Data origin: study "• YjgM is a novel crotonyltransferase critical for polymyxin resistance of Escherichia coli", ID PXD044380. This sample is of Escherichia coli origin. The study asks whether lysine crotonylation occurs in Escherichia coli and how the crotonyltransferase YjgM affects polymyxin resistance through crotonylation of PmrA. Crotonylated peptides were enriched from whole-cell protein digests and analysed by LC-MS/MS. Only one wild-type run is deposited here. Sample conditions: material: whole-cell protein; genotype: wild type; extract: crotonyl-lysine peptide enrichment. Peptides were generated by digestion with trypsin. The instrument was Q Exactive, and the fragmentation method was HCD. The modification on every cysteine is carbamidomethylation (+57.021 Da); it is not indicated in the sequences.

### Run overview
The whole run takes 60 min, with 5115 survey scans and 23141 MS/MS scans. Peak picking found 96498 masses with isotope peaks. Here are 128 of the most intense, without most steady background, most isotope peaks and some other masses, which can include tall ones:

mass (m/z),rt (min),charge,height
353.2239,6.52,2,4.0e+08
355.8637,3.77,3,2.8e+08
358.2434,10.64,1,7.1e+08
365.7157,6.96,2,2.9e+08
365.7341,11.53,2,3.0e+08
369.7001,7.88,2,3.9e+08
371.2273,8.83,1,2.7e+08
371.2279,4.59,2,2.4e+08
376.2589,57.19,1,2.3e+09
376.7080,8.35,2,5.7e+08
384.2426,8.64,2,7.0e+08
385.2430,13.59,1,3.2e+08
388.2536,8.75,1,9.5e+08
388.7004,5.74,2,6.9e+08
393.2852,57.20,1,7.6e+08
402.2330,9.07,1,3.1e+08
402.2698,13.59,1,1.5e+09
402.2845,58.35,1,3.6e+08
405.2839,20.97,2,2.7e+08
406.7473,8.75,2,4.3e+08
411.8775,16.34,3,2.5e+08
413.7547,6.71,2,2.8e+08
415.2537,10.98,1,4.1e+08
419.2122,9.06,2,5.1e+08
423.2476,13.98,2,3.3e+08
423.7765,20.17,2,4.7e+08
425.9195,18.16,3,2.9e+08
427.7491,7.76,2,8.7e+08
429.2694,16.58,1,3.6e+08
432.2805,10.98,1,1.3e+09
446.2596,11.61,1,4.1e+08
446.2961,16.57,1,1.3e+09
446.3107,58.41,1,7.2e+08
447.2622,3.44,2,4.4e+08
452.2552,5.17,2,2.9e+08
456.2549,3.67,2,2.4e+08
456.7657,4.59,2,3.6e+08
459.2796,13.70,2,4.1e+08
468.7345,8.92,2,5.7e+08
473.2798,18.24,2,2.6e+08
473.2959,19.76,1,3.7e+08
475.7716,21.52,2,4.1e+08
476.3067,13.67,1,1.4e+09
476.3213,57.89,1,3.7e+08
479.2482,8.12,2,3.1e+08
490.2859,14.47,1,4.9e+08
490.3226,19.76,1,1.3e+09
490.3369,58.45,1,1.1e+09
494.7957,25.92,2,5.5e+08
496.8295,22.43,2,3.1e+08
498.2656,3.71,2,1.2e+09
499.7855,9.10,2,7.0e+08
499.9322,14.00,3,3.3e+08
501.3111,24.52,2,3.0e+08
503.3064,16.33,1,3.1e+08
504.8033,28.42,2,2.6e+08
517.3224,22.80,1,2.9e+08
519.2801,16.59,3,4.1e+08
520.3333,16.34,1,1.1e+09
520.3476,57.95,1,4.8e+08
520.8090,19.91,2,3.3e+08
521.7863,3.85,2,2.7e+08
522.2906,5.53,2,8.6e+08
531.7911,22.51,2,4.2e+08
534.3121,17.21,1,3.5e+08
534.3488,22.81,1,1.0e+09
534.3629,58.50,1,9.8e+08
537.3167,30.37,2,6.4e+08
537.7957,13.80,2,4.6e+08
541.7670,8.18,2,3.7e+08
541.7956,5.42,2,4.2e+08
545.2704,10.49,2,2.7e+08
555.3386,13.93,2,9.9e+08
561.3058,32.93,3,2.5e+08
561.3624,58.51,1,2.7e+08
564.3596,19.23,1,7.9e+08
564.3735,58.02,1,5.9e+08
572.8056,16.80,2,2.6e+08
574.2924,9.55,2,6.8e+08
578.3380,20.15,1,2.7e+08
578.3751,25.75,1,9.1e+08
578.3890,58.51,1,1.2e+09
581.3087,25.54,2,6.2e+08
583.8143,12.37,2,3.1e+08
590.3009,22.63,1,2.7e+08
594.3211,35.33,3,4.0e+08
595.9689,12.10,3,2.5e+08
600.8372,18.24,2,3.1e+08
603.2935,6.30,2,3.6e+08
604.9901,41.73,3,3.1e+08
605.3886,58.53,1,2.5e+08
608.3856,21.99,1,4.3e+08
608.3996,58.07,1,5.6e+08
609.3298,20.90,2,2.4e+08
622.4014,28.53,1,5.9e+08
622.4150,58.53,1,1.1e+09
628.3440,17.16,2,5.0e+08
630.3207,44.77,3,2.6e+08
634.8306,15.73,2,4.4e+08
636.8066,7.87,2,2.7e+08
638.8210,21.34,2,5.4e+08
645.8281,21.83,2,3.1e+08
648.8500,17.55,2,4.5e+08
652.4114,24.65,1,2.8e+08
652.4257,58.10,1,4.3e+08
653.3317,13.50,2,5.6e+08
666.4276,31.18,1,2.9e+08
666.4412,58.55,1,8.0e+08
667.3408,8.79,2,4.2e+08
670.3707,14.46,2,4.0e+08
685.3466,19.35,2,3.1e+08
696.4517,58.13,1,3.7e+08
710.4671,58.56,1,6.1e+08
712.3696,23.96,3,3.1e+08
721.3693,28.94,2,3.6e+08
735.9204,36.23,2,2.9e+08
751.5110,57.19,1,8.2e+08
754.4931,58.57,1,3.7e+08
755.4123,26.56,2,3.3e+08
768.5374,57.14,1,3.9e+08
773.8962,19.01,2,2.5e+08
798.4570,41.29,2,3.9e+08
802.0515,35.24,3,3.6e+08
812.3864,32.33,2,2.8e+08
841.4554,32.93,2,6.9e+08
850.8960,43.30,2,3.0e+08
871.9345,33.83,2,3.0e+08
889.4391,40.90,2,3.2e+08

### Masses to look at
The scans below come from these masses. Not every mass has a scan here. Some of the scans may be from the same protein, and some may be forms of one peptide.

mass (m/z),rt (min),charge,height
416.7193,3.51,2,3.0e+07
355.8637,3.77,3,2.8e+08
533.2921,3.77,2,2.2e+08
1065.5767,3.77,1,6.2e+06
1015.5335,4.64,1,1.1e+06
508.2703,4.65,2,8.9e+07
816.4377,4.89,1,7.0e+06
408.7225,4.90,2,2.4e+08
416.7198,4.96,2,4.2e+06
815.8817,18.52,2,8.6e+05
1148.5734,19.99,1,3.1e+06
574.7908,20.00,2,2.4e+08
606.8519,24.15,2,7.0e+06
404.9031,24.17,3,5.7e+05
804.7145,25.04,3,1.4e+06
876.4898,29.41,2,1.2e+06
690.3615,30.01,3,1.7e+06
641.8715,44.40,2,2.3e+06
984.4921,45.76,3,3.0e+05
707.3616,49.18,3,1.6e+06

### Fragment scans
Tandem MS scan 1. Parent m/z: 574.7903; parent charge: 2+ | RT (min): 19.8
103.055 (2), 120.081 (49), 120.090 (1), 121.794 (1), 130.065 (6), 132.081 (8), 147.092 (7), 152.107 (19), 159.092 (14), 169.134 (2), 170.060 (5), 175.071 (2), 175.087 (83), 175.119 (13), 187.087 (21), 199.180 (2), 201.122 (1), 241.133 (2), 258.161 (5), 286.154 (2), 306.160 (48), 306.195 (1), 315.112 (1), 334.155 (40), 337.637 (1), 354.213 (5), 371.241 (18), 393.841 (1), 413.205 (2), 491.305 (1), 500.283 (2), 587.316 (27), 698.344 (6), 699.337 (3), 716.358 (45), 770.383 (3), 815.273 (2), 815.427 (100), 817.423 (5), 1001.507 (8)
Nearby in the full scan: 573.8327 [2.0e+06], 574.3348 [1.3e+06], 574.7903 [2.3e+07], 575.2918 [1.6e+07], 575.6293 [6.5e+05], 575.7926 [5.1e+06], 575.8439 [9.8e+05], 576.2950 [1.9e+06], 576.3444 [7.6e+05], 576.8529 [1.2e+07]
Ranking:
1) FWVESEK[Crotonyl]R: secure
From: Large ribosomal subunit protein bL28 (rpmB, P0A7M4)
Peaks accounted for: 120.081 -> F immonium | 159.092 -> W immonium | 175.119 -> y1 | 258.161 -> internal WV-CO | 286.154 -> internal WV | 306.160 -> a2 | 334.155 -> b2 | 354.213 -> y2-NH3 | 371.241 -> y2 | 413.205 -> internal SEK[Crotonyl] | 500.283 -> y3 | 587.316 -> y4 | 698.344 -> y5-H2O | 699.337 -> y5-NH3 | 716.358 -> y5 | 815.427 -> y6 | 1001.507 -> y7

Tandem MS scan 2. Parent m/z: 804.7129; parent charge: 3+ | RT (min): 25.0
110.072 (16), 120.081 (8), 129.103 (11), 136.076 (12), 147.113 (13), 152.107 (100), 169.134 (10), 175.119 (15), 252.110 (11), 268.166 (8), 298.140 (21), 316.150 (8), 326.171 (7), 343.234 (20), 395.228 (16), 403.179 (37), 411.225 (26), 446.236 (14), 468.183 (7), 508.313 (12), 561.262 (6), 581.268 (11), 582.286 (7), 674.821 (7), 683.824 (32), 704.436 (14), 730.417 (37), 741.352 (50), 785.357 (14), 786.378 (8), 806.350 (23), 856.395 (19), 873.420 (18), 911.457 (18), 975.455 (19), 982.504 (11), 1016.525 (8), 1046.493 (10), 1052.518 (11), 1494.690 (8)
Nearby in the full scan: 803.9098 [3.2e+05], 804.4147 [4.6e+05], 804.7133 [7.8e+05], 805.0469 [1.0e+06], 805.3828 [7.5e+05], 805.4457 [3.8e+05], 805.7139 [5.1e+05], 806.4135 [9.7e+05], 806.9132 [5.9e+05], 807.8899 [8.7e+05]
Ranking:
1) HNSEIGFAK[Crotonyl]ENAAGIPM[Oxidation]DAAER: secure
From: Mannose-6-phosphate isomerase (manA, P00946)
Peaks accounted for: 110.072 -> H immonium | 120.081 -> F immonium | 175.119 -> y1 | 252.110 -> b2 | 268.166 -> internal GIP | 403.179 -> y7^2+ | 446.236 -> y4 | 468.183 -> b4 | 561.262 -> y5 | 581.268 -> b5 | 674.821 -> b12-H2O^2+ | 683.824 -> b12^2+ | 741.352 -> y7-CH4SO | 785.357 -> b7 | 856.395 -> b8 | 911.457 -> y9-CH4SO | 975.455 -> y9 | 1046.493 -> y10 | 1052.518 -> b9 | 1494.690 -> b14

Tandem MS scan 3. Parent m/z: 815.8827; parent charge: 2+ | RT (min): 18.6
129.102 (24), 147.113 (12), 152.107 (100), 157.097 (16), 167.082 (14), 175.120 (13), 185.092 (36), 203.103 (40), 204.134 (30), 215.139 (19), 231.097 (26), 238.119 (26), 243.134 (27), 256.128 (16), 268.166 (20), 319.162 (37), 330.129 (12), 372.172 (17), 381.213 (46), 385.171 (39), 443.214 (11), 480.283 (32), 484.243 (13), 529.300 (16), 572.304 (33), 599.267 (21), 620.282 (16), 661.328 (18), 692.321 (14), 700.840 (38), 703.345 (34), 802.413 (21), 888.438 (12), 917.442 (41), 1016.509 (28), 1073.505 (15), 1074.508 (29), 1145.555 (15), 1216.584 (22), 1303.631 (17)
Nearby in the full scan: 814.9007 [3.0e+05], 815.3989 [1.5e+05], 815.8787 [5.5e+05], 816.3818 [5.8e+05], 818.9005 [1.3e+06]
Ranking: none found

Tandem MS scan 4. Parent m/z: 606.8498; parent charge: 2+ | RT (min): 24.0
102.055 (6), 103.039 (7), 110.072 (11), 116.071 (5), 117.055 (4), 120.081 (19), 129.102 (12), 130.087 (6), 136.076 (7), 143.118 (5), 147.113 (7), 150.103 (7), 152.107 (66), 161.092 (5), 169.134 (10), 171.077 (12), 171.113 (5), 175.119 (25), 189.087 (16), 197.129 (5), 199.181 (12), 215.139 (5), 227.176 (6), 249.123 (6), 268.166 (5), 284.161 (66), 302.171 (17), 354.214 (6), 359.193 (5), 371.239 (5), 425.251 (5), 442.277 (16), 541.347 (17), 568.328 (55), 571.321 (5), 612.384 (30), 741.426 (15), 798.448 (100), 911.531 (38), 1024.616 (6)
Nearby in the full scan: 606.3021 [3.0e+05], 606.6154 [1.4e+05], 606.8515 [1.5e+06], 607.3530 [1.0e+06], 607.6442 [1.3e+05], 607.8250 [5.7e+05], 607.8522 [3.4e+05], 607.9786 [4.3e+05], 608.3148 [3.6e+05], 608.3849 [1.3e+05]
Ranking:
1) STLLGEAVAK[Crotonyl]R: secure
From: Mannose-6-phosphate isomerase (manA, P00946)
Peaks accounted for: 102.055 -> E immonium | 143.118 -> internal LG-CO | 161.092 -> a2 | 171.077 -> b2-H2O | 171.113 -> internal LG | 175.119 -> y1 | 189.087 -> b2 | 197.129 -> internal TL-H2O | 199.181 -> internal LL-CO | 215.139 -> internal TL | 227.176 -> internal LL | 268.166 -> internal AK[Crotonyl] | 284.161 -> b3-H2O | 302.171 -> b3 | 354.214 -> y2-NH3 | 371.239 -> y2 | 425.251 -> y3-NH3 | 442.277 -> y3 | 541.347 -> y4 | 612.384 -> y5 | 741.426 -> y6 | 798.448 -> y7 | 911.531 -> y8 | 1024.616 -> y9

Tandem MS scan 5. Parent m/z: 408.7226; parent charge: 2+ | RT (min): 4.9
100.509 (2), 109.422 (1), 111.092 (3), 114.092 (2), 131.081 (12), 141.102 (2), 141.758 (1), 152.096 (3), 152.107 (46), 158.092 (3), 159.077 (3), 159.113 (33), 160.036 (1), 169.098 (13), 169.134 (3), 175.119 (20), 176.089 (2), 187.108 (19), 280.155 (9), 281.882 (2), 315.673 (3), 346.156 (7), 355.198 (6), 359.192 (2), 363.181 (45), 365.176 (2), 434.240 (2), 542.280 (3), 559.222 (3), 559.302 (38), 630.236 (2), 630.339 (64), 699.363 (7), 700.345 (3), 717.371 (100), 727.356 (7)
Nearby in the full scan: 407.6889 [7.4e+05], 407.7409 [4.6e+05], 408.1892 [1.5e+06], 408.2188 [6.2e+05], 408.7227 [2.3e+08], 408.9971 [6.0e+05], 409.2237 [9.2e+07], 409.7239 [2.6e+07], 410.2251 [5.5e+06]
Ranking:
1) VSAK[Crotonyl]GMR: secure
From: Large ribosomal subunit protein bL28 (rpmB, P0A7M4)
Peaks accounted for: 131.081 -> internal SA-CO | 158.092 -> y1-NH3 | 159.077 -> internal SA | 159.113 -> a2 | 169.098 -> b2-H2O | 175.119 -> y1 | 187.108 -> b2 | 280.155 -> y4^2+ | 315.673 -> y5^2+ | 346.156 -> y3-NH3 | 355.198 -> internal SAK[Crotonyl] | 359.192 -> y6^2+ | 363.181 -> y3 | 542.280 -> y4-NH3 | 559.302 -> y4 | 630.339 -> y5 | 699.363 -> y6-H2O | 700.345 -> y6-NH3 | 717.371 -> y6

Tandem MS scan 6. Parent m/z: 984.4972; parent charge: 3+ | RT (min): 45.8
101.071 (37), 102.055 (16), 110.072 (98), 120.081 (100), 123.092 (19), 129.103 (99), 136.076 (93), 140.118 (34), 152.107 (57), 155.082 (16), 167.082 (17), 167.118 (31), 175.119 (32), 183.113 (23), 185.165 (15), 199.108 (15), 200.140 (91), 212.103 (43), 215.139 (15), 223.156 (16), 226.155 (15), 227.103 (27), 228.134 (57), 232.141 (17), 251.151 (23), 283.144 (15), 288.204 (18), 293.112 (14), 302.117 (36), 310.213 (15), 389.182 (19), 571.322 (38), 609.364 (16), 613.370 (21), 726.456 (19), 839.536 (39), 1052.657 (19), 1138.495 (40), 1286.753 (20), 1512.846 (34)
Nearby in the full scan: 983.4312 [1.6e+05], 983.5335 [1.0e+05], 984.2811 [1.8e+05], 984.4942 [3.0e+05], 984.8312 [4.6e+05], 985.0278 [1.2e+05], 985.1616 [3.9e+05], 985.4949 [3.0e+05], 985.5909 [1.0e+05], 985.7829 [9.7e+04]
Ranking: unidentified

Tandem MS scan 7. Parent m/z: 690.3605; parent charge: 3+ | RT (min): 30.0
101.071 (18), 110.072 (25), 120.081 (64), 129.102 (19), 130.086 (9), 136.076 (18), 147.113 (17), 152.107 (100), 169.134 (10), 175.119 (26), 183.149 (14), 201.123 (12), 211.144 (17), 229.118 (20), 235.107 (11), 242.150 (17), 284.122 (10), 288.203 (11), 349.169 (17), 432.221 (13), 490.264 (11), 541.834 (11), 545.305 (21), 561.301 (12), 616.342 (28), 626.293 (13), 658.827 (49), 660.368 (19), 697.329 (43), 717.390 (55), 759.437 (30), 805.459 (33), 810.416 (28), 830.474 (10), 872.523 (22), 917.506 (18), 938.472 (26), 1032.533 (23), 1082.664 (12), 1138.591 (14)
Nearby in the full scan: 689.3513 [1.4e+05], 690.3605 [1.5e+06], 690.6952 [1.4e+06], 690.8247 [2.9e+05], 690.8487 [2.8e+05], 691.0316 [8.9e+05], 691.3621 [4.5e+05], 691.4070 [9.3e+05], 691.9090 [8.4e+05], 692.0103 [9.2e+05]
Ranking:
1) HYK[Crotonyl]EALQVDSLTAIQER: secure
From: Thymidine kinase (tdk, P23331)
Peaks accounted for: 101.071 -> Q immonium | 110.072 -> H immonium | 136.076 -> Y immonium | 175.119 -> y1 | 349.169 -> b5^2+ | 432.221 -> y3 | 545.305 -> y4 | 616.342 -> y5 | 626.293 -> b4 | 697.329 -> b5 | 717.390 -> y6 | 810.416 -> b6 | 830.474 -> y7 | 917.506 -> y8 | 938.472 -> b7 | 1032.533 -> y9

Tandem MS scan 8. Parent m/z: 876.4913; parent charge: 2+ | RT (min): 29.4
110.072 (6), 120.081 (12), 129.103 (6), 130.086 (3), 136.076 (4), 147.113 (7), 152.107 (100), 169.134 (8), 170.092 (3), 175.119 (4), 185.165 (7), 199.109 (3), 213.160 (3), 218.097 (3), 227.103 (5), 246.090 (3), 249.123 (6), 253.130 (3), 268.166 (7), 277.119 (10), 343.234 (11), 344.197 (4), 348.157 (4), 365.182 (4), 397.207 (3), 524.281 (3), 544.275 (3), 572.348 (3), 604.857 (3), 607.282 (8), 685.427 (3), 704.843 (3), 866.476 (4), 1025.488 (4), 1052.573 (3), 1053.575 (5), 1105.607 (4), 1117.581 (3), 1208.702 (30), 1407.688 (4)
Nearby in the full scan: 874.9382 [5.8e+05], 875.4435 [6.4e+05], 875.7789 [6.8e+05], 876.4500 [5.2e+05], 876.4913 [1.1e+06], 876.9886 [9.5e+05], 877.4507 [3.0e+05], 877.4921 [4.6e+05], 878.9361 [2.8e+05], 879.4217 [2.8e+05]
Ranking:
1) FEAK[Crotonyl]PANQLLTQPVK: secure
From: Mannose-6-phosphate isomerase (manA, P00946)
Peaks accounted for: 120.081 -> F immonium | 129.103 -> y1-H2O | 130.086 -> y1-NH3 | 147.113 -> y1 | 249.123 -> a2 | 277.119 -> b2 | 343.234 -> y3 | 348.157 -> b3 | 397.207 -> internal EAK[Crotonyl] | 524.281 -> internal PANQL | 544.275 -> b4 | 572.348 -> y5 | 604.857 -> y11^2+ | 685.427 -> y6 | 1208.702 -> y11

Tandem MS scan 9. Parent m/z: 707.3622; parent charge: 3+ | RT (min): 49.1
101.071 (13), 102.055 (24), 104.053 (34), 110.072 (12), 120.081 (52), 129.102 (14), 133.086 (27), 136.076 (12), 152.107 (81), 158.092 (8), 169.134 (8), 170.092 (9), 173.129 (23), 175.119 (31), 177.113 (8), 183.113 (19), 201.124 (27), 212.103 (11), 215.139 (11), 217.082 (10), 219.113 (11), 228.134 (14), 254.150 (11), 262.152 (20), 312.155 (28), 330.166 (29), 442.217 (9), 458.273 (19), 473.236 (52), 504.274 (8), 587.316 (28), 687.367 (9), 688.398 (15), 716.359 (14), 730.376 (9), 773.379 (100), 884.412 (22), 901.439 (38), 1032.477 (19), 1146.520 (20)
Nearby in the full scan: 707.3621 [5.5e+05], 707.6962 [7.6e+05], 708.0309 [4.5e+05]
Ranking:
1) LSELFASLLNMQGEEK[Crotonyl]SR: secure
From: Mannose-6-phosphate isomerase (manA, P00946)
Peaks accounted for: 101.071 -> Q immonium | 102.055 -> E immonium | 104.053 -> M immonium | 120.081 -> F immonium | 158.092 -> y1-NH3 | 173.129 -> a2 | 175.119 -> y1 | 183.113 -> b2-H2O | 201.124 -> b2 | 217.082 -> internal SE | 219.113 -> internal FA | 228.134 -> internal LN | 262.152 -> y2 | 312.155 -> b3-H2O | 330.166 -> b3 | 442.217 -> y7-H2O^2+ | 458.273 -> y3 | 587.316 -> y4 | 716.359 -> y5 | 773.379 -> y6 | 884.412 -> y7-NH3 | 901.439 -> y7 | 1032.477 -> y8 | 1146.520 -> y9

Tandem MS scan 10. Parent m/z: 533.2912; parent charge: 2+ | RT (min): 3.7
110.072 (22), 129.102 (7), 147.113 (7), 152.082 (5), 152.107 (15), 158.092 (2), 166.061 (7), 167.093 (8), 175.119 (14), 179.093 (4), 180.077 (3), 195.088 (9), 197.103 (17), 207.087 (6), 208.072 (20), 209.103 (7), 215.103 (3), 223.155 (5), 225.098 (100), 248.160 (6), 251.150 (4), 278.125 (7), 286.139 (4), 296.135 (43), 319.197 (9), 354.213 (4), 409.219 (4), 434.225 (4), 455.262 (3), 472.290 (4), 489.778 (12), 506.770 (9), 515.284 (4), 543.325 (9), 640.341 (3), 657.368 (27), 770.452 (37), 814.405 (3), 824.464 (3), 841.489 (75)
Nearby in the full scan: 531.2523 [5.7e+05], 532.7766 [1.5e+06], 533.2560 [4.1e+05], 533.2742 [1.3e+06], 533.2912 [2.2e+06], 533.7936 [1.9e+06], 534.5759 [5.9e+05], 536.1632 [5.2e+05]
Ranking:
1) SHALNATK[Crotonyl]R: secure
From: Large ribosomal subunit protein bL28 (rpmB, P0A7M4)
Peaks accounted for: 110.072 -> H immonium | 158.092 -> y1-NH3 | 175.119 -> y1 | 197.103 -> a2 | 207.087 -> b2-H2O | 209.103 -> internal HA | 225.098 -> b2 | 278.125 -> b3-H2O | 296.135 -> b3 | 354.213 -> y2-NH3 | 409.219 -> b4 | 455.262 -> y3-NH3 | 472.290 -> y3 | 489.778 -> y8^2+ | 543.325 -> y4 | 640.341 -> y5-NH3 | 657.368 -> y5 | 770.452 -> y6 | 824.464 -> y7-NH3 | 841.489 -> y7

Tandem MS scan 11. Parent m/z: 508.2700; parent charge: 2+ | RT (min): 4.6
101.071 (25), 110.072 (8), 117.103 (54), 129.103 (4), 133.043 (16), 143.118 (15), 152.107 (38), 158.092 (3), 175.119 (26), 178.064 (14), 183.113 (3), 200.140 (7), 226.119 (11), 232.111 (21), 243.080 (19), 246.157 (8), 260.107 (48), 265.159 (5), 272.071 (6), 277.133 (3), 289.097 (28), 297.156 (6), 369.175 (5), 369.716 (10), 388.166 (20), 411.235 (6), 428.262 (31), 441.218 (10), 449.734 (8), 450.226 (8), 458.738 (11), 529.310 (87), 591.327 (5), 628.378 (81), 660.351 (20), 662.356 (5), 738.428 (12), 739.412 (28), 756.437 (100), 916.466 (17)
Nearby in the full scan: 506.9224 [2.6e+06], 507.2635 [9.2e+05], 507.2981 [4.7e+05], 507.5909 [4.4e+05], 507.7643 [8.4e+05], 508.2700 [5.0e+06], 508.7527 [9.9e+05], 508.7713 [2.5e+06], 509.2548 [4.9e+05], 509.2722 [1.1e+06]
Ranking:
1) VCQVTGK[Crotonyl]R: probable
From: Large ribosomal subunit protein bL28 (rpmB, P0A7M4)
Peaks accounted for: 101.071 -> Q immonium | 133.043 -> C(cam) immonium | 158.092 -> y1-NH3 | 175.119 -> y1 | 232.111 -> a2 | 260.107 -> b2 | 265.159 -> y4^2+ | 289.097 -> internal CQ | 369.716 -> y6-H2O^2+ | 388.166 -> b3 | 411.235 -> y3-NH3 | 428.262 -> y3 | 449.734 -> y7-H2O^2+ | 450.226 -> y7-NH3^2+ | 458.738 -> y7^2+ | 529.310 -> y4 | 628.378 -> y5 | 738.428 -> y6-H2O | 739.412 -> y6-NH3 | 756.437 -> y6 | 916.466 -> y7

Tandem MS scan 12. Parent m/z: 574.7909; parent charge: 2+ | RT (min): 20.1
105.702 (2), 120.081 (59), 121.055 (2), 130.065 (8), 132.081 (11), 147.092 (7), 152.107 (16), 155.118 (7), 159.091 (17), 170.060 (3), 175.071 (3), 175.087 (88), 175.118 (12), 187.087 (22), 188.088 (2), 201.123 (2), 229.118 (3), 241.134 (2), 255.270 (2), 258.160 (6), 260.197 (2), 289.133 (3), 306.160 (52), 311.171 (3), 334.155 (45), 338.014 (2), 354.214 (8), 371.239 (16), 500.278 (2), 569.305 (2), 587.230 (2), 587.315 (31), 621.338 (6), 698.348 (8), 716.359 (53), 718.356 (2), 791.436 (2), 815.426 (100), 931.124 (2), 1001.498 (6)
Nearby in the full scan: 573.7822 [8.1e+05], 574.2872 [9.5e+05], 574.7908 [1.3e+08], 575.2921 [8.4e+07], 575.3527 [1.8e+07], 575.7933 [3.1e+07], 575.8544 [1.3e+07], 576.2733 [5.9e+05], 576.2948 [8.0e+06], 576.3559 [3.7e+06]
Same precursor as scan 1 and at about the same time. The peaks in common include that scan's b2, y1, y2, y3, y4, y5, y6 and y7.
Ranking:
1) FWVESEK[Crotonyl]R: secure
From: Large ribosomal subunit protein bL28 (rpmB, P0A7M4)
Peaks accounted for: 120.081 -> F immonium | 159.091 -> W immonium | 175.118 -> y1 | 201.123 -> internal VE-CO | 229.118 -> internal VE | 306.160 -> a2 | 334.155 -> b2 | 354.214 -> y2-NH3 | 371.239 -> y2 | 500.278 -> y3 | 569.305 -> y4-H2O | 587.315 -> y4 | 698.348 -> y5-H2O | 716.359 -> y5 | 815.426 -> y6 | 1001.498 -> y7

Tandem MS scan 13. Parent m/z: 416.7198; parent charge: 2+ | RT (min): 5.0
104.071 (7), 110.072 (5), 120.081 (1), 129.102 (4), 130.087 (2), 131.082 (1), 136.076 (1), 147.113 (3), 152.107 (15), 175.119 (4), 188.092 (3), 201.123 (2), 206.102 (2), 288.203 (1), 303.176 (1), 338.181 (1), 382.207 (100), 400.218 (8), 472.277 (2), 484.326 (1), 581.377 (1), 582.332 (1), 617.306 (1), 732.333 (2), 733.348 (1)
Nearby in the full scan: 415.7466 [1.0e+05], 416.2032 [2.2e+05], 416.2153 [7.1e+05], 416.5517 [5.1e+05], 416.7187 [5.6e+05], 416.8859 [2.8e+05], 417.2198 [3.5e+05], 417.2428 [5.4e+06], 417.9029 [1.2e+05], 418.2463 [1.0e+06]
Ranking:
1) VSAK[Crotonyl]GM[Oxidation]R: uncertain
From: Large ribosomal subunit protein bL28 (rpmB, P0A7M4), if the peptide is right
Peaks accounted for: 175.119 -> y1 | 582.332 -> y5-CH4SO

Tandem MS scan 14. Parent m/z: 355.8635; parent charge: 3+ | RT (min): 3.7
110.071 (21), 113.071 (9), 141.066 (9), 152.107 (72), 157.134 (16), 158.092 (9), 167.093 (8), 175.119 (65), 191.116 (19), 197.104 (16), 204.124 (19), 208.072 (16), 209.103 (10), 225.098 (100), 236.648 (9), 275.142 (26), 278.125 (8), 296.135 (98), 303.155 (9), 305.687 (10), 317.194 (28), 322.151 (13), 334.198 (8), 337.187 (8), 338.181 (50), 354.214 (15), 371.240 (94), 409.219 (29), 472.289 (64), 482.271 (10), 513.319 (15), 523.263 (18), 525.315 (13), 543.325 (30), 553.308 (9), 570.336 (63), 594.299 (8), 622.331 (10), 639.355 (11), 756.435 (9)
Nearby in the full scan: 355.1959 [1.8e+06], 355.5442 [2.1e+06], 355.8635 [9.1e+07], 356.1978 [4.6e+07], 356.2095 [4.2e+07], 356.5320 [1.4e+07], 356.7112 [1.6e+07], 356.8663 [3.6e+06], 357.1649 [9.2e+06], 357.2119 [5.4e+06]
Same neutral mass as scan 10, at another charge and at about the same time. Shared peaks include that scan's b2, b3, b4, y1, y3 and y4.
Ranking:
1) SHALNATK[Crotonyl]R: secure
From: Large ribosomal subunit protein bL28 (rpmB, P0A7M4)
Peaks accounted for: 110.071 -> H immonium | 158.092 -> y1-NH3 | 175.119 -> y1 | 197.104 -> a2 | 209.103 -> internal HA | 225.098 -> b2 | 236.648 -> y3^2+ | 278.125 -> b3-H2O | 296.135 -> b3 | 354.214 -> y2-NH3 | 371.240 -> y2 | 409.219 -> b4 | 472.289 -> y3 | 523.263 -> b5 | 525.315 -> y4-H2O | 543.325 -> y4 | 594.299 -> b6 | 639.355 -> y5-H2O

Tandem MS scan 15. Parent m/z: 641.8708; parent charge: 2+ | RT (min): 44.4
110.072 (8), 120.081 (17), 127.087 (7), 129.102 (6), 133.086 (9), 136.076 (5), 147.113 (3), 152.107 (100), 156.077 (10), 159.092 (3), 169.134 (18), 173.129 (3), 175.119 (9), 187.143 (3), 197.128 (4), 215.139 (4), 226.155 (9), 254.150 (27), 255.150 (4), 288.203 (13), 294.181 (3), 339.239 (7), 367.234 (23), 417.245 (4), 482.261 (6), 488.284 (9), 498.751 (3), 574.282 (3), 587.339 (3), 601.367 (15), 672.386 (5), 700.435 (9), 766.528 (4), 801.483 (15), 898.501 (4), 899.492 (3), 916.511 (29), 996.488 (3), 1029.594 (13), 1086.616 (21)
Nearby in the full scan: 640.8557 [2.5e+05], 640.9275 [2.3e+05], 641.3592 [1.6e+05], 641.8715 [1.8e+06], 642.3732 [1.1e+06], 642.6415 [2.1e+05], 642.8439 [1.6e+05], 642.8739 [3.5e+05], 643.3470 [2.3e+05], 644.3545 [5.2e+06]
Ranking:
1) K[Crotonyl]GIDTVLAELR: secure
From: Large ribosomal subunit protein bL28 (rpmB, P0A7M4)
Peaks accounted for: 169.134 -> a1 | 175.119 -> y1 | 226.155 -> a2 | 254.150 -> b2 | 288.203 -> y2 | 339.239 -> a3 | 367.234 -> b3 | 417.245 -> y3 | 482.261 -> b4 | 488.284 -> y4 | 601.367 -> y5 | 700.435 -> y6 | 801.483 -> y7 | 898.501 -> y8-H2O | 916.511 -> y8 | 1029.594 -> y9 | 1086.616 -> y10

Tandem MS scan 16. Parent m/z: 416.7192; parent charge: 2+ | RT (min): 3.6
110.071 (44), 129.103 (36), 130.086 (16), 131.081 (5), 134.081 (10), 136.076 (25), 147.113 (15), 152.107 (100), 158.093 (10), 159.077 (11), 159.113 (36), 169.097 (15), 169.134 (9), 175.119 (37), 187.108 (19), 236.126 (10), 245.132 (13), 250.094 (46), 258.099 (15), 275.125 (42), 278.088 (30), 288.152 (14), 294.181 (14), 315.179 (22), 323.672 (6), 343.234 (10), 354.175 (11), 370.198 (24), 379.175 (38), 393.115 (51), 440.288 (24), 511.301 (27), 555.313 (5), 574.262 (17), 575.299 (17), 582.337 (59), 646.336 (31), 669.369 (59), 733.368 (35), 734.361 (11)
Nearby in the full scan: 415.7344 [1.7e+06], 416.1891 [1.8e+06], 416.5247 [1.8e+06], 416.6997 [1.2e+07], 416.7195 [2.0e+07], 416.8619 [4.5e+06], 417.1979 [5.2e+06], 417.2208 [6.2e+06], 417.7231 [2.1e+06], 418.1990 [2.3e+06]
Against scan 5, the neutral mass is about 15.99 Da heavier. The peaks in common include scan 5's b2 and y1. Shifted by that mass, divided by the ion's charge: scan 5's y3 to 379.175, y4 to 575.299, y4^2+ to 288.152, y5 to 646.336, y5^2+ to 323.672.
Ranking:
1) VSAK[Crotonyl]GM[Oxidation]R: secure
From: Large ribosomal subunit protein bL28 (rpmB, P0A7M4)
Peaks accounted for: 158.093 -> y1-NH3 | 159.113 -> a2 | 169.097 -> b2-H2O | 175.119 -> y1 | 187.108 -> b2 | 288.152 -> y4^2+ | 315.179 -> y3-CH4SO | 323.672 -> y5^2+ | 379.175 -> y3 | 511.301 -> y4-CH4SO | 575.299 -> y4 | 582.337 -> y5-CH4SO | 646.336 -> y5 | 669.369 -> y6-CH4SO | 733.368 -> y6

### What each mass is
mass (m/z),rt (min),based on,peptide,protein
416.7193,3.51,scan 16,VSAK[Crotonyl]GM[Oxidation]R,rpmB
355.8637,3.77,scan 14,SHALNATK[Crotonyl]R,rpmB
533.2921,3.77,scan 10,SHALNATK[Crotonyl]R,rpmB
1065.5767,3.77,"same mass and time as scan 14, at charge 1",SHALNATK[Crotonyl]R,rpmB
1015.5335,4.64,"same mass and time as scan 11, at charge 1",VCQVTGK[Crotonyl]R,rpmB
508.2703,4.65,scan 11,VCQVTGK[Crotonyl]R,rpmB
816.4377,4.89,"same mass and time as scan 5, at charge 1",VSAK[Crotonyl]GMR,rpmB
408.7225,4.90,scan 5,VSAK[Crotonyl]GMR,rpmB
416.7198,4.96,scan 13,VSAK[Crotonyl]GM[Oxidation]R (uncertain),"rpmB, if the peptide is right"
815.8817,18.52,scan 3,not assigned,-
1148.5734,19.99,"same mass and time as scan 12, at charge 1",FWVESEK[Crotonyl]R,rpmB
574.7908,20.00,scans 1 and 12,FWVESEK[Crotonyl]R,rpmB
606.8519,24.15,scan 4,STLLGEAVAK[Crotonyl]R,manA
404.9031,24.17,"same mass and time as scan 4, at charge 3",STLLGEAVAK[Crotonyl]R,manA
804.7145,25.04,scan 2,HNSEIGFAK[Crotonyl]ENAAGIPM[Oxidation]DAAER,manA
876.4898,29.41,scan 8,FEAK[Crotonyl]PANQLLTQPVK,manA
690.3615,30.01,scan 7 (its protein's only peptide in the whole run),HYK[Crotonyl]EALQVDSLTAIQER,tdk (rests on one peptide)
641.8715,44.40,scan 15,K[Crotonyl]GIDTVLAELR,rpmB
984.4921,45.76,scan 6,not assigned,-
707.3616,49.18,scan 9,LSELFASLLNMQGEEK[Crotonyl]SR,manA

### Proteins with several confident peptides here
- Scans 1, 5, 10, 11, 12, 14, 15 and 16: 5 peptides of Large ribosomal subunit protein bL28 (rpmB, P0A7M4). These scans cover residues 4-11, 19-27, 38-45, 51-57 and 62-72 of its 78 residues. Scan 13 may belong here too.
- Scans 2, 4, 8 and 9: 4 peptides of Mannose-6-phosphate isomerase (manA, P00946). These scans cover residues 67-77, 103-124, 180-197 and 293-307 of its 391 residues.